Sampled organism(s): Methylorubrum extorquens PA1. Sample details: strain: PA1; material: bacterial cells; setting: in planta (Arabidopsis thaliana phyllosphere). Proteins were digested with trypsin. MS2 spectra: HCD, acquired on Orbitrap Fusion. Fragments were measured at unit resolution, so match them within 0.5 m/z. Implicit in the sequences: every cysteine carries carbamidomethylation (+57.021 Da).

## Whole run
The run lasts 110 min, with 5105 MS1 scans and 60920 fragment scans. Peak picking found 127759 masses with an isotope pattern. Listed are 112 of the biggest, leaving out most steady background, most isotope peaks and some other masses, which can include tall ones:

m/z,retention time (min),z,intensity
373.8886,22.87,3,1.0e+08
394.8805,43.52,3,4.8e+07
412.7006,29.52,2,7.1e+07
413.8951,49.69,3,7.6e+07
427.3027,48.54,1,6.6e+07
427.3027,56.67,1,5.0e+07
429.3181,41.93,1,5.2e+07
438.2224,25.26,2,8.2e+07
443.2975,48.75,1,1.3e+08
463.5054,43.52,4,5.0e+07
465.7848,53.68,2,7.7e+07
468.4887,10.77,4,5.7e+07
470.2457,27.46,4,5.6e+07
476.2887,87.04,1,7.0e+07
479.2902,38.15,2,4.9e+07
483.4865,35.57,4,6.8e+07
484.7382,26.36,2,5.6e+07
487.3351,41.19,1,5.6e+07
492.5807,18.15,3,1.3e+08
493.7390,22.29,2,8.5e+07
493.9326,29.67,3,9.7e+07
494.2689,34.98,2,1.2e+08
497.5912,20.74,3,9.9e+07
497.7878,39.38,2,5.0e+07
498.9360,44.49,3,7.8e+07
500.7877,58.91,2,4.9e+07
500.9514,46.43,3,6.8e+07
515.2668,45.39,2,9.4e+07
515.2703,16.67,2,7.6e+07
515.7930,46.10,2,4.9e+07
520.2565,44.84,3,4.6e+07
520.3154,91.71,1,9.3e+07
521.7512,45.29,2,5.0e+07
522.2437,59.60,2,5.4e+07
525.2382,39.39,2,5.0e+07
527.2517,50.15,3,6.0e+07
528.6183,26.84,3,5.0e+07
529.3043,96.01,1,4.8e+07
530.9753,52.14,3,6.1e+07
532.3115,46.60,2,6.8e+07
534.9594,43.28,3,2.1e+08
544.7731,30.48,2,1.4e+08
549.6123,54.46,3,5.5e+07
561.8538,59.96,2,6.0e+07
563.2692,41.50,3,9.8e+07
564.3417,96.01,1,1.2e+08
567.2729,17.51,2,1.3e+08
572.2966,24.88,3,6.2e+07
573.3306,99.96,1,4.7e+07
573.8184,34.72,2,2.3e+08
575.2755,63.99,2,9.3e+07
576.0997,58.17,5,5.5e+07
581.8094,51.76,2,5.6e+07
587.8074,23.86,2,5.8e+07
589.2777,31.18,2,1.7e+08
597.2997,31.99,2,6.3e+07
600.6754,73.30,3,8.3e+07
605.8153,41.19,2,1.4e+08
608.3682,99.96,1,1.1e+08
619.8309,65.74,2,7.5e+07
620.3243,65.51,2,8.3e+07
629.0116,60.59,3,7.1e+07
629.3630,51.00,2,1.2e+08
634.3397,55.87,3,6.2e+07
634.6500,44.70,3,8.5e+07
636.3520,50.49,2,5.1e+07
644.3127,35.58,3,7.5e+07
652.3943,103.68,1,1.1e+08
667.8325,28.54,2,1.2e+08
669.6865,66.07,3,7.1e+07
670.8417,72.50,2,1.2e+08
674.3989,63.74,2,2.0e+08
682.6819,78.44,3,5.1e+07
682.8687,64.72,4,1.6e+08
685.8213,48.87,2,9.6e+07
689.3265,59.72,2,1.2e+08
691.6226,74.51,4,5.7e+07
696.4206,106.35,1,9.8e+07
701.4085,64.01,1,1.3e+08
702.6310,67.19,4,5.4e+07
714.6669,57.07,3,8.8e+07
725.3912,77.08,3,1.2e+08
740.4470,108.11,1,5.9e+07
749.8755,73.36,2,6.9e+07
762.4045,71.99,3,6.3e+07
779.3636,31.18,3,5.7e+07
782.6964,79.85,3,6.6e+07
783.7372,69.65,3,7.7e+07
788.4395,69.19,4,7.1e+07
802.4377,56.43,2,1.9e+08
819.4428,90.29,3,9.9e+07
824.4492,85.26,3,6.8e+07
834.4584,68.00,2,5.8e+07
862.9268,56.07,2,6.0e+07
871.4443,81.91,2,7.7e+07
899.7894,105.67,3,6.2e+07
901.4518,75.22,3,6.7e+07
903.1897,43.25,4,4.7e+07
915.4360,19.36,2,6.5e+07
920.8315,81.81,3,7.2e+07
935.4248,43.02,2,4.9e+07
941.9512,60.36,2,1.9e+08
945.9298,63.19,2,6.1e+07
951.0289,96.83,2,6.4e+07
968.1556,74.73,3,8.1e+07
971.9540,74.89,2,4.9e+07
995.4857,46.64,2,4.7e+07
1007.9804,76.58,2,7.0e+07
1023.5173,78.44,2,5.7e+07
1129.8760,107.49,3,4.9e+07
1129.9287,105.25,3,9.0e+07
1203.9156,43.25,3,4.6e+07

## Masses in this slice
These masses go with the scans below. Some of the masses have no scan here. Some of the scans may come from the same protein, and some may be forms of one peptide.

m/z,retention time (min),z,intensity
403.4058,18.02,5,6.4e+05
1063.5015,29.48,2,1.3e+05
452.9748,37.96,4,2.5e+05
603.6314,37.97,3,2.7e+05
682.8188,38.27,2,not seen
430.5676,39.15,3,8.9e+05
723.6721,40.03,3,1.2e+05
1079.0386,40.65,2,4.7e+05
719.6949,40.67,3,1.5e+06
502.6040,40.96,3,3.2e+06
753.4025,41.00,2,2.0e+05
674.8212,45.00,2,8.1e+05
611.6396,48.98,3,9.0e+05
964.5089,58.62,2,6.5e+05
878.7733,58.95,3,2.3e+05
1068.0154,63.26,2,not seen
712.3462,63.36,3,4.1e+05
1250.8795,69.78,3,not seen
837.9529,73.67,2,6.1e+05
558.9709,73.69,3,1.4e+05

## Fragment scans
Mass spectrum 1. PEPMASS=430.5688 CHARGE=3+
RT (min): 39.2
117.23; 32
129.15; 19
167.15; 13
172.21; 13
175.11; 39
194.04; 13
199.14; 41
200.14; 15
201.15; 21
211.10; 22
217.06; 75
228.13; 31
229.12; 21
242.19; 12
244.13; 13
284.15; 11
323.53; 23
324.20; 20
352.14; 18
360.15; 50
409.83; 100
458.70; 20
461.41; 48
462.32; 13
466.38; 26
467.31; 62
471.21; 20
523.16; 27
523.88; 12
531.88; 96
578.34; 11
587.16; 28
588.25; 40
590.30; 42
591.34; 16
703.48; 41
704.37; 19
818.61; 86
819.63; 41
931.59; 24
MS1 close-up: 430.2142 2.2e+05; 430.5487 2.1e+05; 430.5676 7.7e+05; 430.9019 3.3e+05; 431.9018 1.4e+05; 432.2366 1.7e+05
Sequences that fit:
* VQMIDLETGKR, 99%
Protein: Tol-Pal system protein TolB (tolB, A0AAX3WHL1, Methylorubrum extorquens)
Peak identities: y1+ at 175.11; b2-NH3+ at 211.10; b2+ at 228.13; y6++ at 352.14; y3+ at 360.15; y7++ at 409.83; y4+ at 461.41; y4+ isotope at 462.32; y8++ at 466.38; y9++ at 531.88; b5+ at 587.16; y5+ at 590.30; y5+ isotope at 591.34; y6+ at 703.48; y6+ isotope at 704.37; y7+ at 818.61; y7+ isotope at 819.63; y8+ at 931.59

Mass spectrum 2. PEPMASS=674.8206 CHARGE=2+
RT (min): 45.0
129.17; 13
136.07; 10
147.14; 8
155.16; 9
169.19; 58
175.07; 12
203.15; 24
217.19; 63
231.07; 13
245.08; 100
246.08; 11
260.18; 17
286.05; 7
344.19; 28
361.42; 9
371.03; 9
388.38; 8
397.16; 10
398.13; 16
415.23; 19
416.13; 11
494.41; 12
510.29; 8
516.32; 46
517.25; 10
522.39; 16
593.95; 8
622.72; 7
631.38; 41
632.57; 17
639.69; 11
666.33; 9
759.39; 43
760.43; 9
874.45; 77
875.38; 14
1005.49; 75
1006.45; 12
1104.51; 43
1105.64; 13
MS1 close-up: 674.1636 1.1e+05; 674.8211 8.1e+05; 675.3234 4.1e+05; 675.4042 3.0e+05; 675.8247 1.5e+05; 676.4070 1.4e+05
Sequences that fit:
* LMVMDQDGANVR, 99%
Protein: Tol-Pal system protein TolB (tolB, A0AAX3WHL1, Methylorubrum extorquens)
Peak identities: y1+ at 175.07; a2+ at 217.19; b2+ at 245.08; b3+ at 344.19; y3+ at 388.38; y9-H2O++ at 494.41; y5+ at 516.32; y5+ isotope at 517.25; y6+ at 631.38; y6+ isotope at 632.57; y7+ at 759.39; y7+ isotope at 760.43; y8+ at 874.45; y8+ isotope at 875.38; y9+ at 1005.49; y9+ isotope at 1006.45; y10+ at 1104.51; y10+ isotope at 1105.64

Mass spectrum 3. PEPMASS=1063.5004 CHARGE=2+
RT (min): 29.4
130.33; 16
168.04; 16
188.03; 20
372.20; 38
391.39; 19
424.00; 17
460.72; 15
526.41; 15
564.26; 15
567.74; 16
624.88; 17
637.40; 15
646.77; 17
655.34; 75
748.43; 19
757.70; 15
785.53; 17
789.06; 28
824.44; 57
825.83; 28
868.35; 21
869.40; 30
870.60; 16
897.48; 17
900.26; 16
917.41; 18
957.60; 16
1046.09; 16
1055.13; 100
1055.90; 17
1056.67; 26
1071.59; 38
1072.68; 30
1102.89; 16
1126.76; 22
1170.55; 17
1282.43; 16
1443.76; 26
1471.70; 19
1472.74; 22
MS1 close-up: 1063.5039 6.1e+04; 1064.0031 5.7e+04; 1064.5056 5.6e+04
Sequences that fit:
* AGENEREAVVANCAPEGPAGK, 90%
Protein: Collagen-like protein (TK0001_5335, A0A2N9AX65, Methylorubrum extorquens)
Peak identities: b4+ or y4+ at 372.20; y7-H2O+ at 637.40; y7+ at 655.34; y9-H2O+ at 868.35; y11+ at 1071.59; y11+ isotope at 1072.68; b11+ at 1126.76; y12+ at 1170.55; a14+ at 1443.76; b14+ at 1471.70; b14+ isotope at 1472.74

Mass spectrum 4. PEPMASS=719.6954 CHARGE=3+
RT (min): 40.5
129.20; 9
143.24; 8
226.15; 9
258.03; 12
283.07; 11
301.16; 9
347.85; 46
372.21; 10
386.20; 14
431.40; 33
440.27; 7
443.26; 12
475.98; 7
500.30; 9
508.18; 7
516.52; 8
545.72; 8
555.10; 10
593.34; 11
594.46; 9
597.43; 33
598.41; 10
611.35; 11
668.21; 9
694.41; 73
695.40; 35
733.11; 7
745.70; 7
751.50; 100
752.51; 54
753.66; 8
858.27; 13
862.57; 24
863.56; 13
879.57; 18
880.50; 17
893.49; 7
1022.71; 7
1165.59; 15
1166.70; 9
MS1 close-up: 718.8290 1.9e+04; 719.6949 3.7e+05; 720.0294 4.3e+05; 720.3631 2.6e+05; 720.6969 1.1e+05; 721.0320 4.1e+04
Sequences that fit:
* AGEQGPAGPQGSAGLQGPPGAAGPK, 99%
Protein: Collagen-like protein (TK0001_5335, A0A2N9AX65, Methylorubrum extorquens)
Peak identities: b2+ or y1-H2O+ at 129.20; y2-H2O+ at 226.15; b3+ at 258.03; y3+ at 301.16; y8++ at 347.85; y4+ at 372.21; b4+ at 386.20; y10++ at 440.27; b5+ or y5+ at 443.26; b11++ at 475.98; y6+ at 500.30; y12-H2O++ at 516.52; b13-H2O++ at 545.72; b13++ at 555.10; b7-H2O+ at 593.34; y7+ at 597.43; y7+ isotope at 598.41; b7+ at 611.35; b8+ at 668.21; y8+ at 694.41; y8+ isotope at 695.40; y17++ at 745.70; y9+ at 751.50; y9+ isotope at 752.51; y20++ or b20++ at 858.27; y10-NH3+ at 862.57; y10-NH3+ isotope at 863.56; y10+ at 879.57; b10+ at 893.49; b14+ at 1165.59; b14+ isotope at 1166.70

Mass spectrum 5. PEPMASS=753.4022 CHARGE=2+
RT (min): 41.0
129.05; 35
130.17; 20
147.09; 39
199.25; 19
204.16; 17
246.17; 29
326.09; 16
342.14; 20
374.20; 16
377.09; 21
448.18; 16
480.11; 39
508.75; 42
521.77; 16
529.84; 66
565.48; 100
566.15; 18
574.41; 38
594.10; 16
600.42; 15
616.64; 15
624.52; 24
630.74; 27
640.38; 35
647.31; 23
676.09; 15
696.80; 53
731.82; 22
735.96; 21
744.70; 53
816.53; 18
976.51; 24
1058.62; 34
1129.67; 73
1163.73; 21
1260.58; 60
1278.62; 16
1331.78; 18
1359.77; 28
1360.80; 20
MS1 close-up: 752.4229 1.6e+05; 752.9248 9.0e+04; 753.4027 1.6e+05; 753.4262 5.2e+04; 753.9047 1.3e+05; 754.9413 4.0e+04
Sequences that fit:
* LPYRPATCVAMVK, 99%
Protein: Collagen-like protein (TK0001_5335, A0A2N9AX65, Methylorubrum extorquens)
Peak identities: y1-H2O+ at 129.05; y1+ at 147.09; y2+ at 246.17; b3+ at 374.20; y3+ at 377.09; y4+ at 448.18; b8++ or y9-H2O++ at 480.11; b9++ at 529.84; b10++ at 565.48; b11++ at 630.74; y12++ at 696.80; prec-H2O++ at 744.70; y9+ at 976.51; b9+ at 1058.62; b10+ at 1129.67; b11+ at 1260.58; y11-NH3+ at 1278.62; a12+ at 1331.78; b12+ at 1359.77; b12+ isotope at 1360.80

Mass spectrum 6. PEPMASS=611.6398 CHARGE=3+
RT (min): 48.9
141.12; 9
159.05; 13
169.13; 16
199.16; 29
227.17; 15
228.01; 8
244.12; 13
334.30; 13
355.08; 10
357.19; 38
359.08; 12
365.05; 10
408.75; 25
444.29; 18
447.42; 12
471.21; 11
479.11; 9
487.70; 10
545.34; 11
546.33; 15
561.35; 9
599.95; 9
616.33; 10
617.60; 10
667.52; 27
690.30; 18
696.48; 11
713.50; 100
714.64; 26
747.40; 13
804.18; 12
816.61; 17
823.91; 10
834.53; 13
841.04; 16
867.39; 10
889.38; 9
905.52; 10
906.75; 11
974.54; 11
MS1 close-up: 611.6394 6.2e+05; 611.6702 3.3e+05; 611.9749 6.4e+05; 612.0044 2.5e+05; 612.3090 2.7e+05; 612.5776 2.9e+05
Sequences that fit:
* RLSFGEGSASQPAWSPR, 99%
Protein: Tol-Pal system protein TolB (tolB, A0AAX3WHL1, Methylorubrum extorquens)
Peak identities: Imm-W at 159.05; b3+ at 357.19; y3+ at 359.08; b8-H2O++ at 408.75; b9-H2O++ at 444.29; b10-H2O++ at 487.70; y4+ at 545.34; b5+ at 561.35; y5+ at 616.33; b6+ at 690.30; y6+ at 713.50; y6+ isotope at 714.64; b7+ at 747.40; b8+ at 834.53; b9+ at 905.52

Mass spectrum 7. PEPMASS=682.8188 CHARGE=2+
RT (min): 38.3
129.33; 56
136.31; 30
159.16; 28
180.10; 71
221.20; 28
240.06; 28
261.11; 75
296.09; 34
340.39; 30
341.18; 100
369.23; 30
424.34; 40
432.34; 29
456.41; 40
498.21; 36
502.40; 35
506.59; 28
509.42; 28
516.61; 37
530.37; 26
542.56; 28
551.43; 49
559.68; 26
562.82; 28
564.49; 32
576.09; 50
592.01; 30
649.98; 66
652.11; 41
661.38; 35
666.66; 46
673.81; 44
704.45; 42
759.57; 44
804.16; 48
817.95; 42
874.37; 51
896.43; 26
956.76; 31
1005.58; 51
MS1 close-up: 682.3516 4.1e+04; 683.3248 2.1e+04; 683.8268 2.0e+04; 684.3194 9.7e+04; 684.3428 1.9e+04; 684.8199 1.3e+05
Against scan 2, the neutral mass is about 16.00 Da heavier. Shared peaks include that scan's y5+, y7+, y8+ and y9+. Shifted by that mass: that scan's b2+ to 261.11.
Sequences that fit:
* LM(ox)VMDQDGANVR, 90%
Protein: Tol-Pal system protein TolB (tolB, A0AAX3WHL1, Methylorubrum extorquens)
Peak identities: b2+ at 261.11; y5+ at 516.61; prec-H2O++ at 673.81; y7+ at 759.57; y8+ at 874.37; y9+ at 1005.58

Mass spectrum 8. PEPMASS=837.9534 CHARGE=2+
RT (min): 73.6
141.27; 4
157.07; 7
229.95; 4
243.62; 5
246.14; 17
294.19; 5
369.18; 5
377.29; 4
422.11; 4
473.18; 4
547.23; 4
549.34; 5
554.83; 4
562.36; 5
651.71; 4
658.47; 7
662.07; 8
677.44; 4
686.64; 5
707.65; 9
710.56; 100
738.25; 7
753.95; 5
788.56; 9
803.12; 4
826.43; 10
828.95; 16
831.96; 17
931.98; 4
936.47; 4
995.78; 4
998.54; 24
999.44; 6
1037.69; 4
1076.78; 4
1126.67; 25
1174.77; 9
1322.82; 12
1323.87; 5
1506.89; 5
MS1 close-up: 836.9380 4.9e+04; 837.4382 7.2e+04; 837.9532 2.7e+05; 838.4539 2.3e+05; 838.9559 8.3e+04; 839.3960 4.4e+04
Sequences that fit:
* APSPPVQPIQIWDAR, 99%
Protein: Collagen-like protein (TK0001_5335, A0A2N9AX65, Methylorubrum extorquens)
Peak identities: a2+ at 141.27; y1-H2O+ at 157.07; y2+ at 246.14; y4+ at 547.23; b6+ at 549.34; y9-H2O++ at 554.83; y11++ at 662.07; b7+ at 677.44; y12++ at 710.56; y13++ at 753.95; y6+ at 788.56; prec-H2O++ at 828.95; y8+ at 998.54; y8+ isotope at 999.44; y9+ at 1126.67; y11+ at 1322.82; y11+ isotope at 1323.87; y13+ at 1506.89

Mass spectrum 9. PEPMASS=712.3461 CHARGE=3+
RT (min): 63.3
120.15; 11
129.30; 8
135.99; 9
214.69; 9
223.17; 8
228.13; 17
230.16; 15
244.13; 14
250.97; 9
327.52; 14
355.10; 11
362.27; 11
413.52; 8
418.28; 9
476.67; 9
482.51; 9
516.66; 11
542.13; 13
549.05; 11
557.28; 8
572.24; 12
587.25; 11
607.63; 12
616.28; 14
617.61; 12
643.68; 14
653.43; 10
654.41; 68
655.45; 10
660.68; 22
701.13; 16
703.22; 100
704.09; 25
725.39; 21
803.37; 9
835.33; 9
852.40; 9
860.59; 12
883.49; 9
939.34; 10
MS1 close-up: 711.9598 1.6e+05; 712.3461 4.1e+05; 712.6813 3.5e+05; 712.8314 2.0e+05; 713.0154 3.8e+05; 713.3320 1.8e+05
Sequences that fit:
* YSPAGQDIAFMTQAPGQQPK, 90%
Protein: Tol-Pal system protein TolB (tolB, A0AAX3WHL1, Methylorubrum extorquens)
Peak identities: Imm-F at 120.15; Imm-Y at 135.99; a2+ at 223.17; y2+ at 244.13; b2+ or y4++ at 250.97; y3-NH3+ at 355.10; y5+ at 557.28; b6-NH3+ at 587.25; y6+ at 654.41; y6+ isotope at 655.45; y7+ at 725.39

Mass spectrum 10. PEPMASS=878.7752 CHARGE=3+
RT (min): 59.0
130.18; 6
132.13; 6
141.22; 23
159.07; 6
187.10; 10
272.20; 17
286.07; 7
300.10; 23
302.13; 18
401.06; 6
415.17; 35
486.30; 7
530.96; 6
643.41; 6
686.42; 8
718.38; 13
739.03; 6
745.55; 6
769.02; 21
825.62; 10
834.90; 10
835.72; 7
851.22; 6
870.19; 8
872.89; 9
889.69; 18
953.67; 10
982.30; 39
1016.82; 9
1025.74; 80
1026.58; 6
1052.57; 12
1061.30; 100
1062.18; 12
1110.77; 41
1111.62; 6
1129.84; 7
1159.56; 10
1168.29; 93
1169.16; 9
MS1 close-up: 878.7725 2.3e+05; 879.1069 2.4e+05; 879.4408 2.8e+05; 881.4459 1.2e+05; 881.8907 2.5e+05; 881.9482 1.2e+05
Sequences that fit:
* LWDVASGQQITGQQYGTDVANARR, 99%
Protein: Tol-Pal system protein TolB (tolB, A0AAX3WHL1, Methylorubrum extorquens)
Peak identities: Imm-W at 159.07; a2+ at 272.20; b2+ at 300.10; y7++ at 401.06; b3+ at 415.17; a4+ at 486.30; y6+ at 686.42; y13++ at 718.38; y14++ at 769.02; y15++ at 825.62; prec-H2O+++ at 872.89; y16++ at 889.69; y17++ at 953.67; y18++ at 982.30; y19-H2O++ or y19-NH3++ at 1016.82; y19++ at 1025.74; y20++ at 1061.30; y21++ at 1110.77; y22-NH3++ or y22-H2O++ at 1159.56; y22++ at 1168.29

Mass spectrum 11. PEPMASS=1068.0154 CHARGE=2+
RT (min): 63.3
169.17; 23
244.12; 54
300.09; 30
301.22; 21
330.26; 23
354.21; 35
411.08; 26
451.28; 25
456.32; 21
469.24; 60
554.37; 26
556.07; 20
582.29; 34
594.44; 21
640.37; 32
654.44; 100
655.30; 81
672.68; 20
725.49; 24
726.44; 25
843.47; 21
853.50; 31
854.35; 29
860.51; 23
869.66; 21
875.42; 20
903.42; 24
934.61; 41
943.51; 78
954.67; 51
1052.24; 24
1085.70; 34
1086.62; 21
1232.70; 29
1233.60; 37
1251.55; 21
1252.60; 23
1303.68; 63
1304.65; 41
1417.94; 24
The same neutral mass as scan 9, in a different charge state and at about the same time. Recurring here: that scan's y2+, y6+ and y7+.
Sequences that fit:
* YSPAGQDIAFMTQAPGQQPK, 90%
Protein: Tol-Pal system protein TolB (tolB, A0AAX3WHL1, Methylorubrum extorquens)
Peak identities: y2+ at 244.12; b3-H2O+ at 330.26; y3-H2O+ at 354.21; y6+ at 654.44; y7+ at 725.49; y8+ at 853.50; a9+ at 875.42; b9+ at 903.42; y9+ at 954.67; y10+ at 1085.70; y10+ isotope at 1086.62; y11+ at 1232.70; y12+ at 1303.68; y12+ isotope at 1304.65

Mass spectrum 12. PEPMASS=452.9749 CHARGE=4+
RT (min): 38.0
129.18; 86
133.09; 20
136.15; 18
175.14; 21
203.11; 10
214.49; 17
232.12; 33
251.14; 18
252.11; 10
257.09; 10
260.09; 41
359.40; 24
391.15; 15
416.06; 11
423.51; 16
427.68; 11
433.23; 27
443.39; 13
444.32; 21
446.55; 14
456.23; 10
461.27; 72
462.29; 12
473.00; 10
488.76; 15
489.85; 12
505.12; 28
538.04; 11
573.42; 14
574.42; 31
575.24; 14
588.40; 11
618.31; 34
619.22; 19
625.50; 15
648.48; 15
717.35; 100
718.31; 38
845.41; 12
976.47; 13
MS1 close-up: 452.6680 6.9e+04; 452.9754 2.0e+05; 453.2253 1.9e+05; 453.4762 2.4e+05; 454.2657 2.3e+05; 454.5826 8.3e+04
Sequences that fit:
* KGGFAICVMKPDGSGER, 99%
Protein: Tol-Pal system protein TolB (tolB, A0AAX3WHL1, Methylorubrum extorquens)
Peak identities: y1+ at 175.14; y8++ at 423.51; a5+ at 433.23; b5-NH3+ or y12-H2O+++ at 444.32; b5+ at 461.27; b5+ isotope at 462.29; y9++ at 488.76; y5+ at 505.12; b10-H2O++ or y10++ at 538.04; b6+ at 574.42; b6+ isotope at 575.24; y11++ at 618.31; y7+ at 717.35; y7+ isotope at 718.31; y8+ at 845.41; y9+ at 976.47

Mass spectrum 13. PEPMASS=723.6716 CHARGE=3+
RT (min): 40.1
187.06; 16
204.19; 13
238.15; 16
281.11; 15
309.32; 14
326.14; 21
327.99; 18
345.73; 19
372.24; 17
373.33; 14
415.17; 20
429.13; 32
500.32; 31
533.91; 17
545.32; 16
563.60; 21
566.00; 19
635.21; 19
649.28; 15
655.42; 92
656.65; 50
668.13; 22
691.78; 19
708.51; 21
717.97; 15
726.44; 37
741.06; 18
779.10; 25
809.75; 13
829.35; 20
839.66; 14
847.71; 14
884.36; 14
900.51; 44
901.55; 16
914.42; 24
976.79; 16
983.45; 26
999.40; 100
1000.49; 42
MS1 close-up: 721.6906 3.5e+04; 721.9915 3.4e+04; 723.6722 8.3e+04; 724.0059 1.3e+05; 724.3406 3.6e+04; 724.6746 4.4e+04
Sequences that fit:
* (carb)-AGENEREAVVANCAPEGPAGK, 75%
* another sequence or form, 25%
Protein: Collagen-like protein (TK0001_5335, A0A2N9AX65, Methylorubrum extorquens), if the peptide is right
Peak identities: y2+ at 204.19; y4+ at 372.24; b4+ at 415.17; y5+ at 429.13; b9++ at 500.32; y13++ at 635.21; y7+ at 655.42; prec-H2O+++ at 717.97; y8+ at 726.44; b7+ at 829.35; b8+ at 900.51; b8+ isotope at 901.55; b19++ or y10-NH3+ at 983.45; b9+ or y19++ at 999.40

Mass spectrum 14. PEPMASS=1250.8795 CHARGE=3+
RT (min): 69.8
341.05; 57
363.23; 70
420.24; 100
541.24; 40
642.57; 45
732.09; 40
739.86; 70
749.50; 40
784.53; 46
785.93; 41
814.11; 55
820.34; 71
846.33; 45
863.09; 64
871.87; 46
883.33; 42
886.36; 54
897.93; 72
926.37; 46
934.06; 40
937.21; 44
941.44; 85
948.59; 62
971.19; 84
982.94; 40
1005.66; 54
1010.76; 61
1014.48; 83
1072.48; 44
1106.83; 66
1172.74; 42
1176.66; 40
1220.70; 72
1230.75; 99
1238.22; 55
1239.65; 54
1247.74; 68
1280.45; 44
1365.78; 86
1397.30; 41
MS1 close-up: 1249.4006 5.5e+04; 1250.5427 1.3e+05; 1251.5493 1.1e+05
Sequences that fit:
* ARACTDSGCTLSCDAGEVLASATCQTGGAATLDGDTK picked at isotope +2, 90%
Protein: a variant or close relative of Collagen-like protein (TK0001_5335, A0A2N9AX65, Methylorubrum extorquens)
Peak identities: y3+ at 363.23; y4+ at 420.24; y7+ at 749.50; b15++ at 814.11; y8+ at 820.34; y18++ at 863.09; y10+ at 948.59; y11+ at 1005.66; y12+ at 1106.83; b12+ at 1280.45

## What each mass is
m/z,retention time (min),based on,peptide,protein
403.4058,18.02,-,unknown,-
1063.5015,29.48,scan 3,AGENEREAVVANCAPEGPAGK,Collagen-like protein (A0A2N9AX65)
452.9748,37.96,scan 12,KGGFAICVMKPDGSGER,tolB
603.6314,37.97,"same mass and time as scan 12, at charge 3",KGGFAICVMKPDGSGER,tolB
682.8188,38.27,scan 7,LM(ox)VMDQDGANVR,tolB
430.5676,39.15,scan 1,VQMIDLETGKR,tolB
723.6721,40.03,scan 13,(carb)-AGENEREAVVANCAPEGPAGK (uncertain),"Collagen-like protein (A0A2N9AX65), if the peptide is right"
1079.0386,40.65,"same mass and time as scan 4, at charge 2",AGEQGPAGPQGSAGLQGPPGAAGPK,Collagen-like protein (A0A2N9AX65)
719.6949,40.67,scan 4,AGEQGPAGPQGSAGLQGPPGAAGPK,Collagen-like protein (A0A2N9AX65)
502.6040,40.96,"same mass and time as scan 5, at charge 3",LPYRPATCVAMVK,Collagen-like protein (A0A2N9AX65)
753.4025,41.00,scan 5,LPYRPATCVAMVK,Collagen-like protein (A0A2N9AX65)
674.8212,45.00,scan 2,LMVMDQDGANVR,tolB
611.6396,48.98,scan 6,RLSFGEGSASQPAWSPR,tolB
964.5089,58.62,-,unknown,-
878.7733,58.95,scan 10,LWDVASGQQITGQQYGTDVANARR,tolB
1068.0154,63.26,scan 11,YSPAGQDIAFMTQAPGQQPK,tolB
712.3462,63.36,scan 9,YSPAGQDIAFMTQAPGQQPK,tolB
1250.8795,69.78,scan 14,ARACTDSGCTLSCDAGEVLASATCQTGGAATLDGDTK picked at isotope +2,a variant or close relative of Collagen-like protein (A0A2N9AX65)
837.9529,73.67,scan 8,APSPPVQPIQIWDAR,Collagen-like protein (A0A2N9AX65)
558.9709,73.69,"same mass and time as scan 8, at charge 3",APSPPVQPIQIWDAR,Collagen-like protein (A0A2N9AX65)

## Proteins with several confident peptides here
- Scans 1, 2, 6, 7, 9, 10, 11 and 12: 6 peptides of Tol-Pal system protein TolB (tolB, A0AAX3WHL1, Methylorubrum extorquens). These scans cover residues 129-152, 192-203, 218-248, 338-354 and 365-381 of its 446 residues.
- Scans 3, 4, 5, 8 and 14: 5 peptides of Collagen-like protein (TK0001_5335, A0A2N9AX65, Methylorubrum extorquens) or of its close relatives. Scan 13 may belong here too.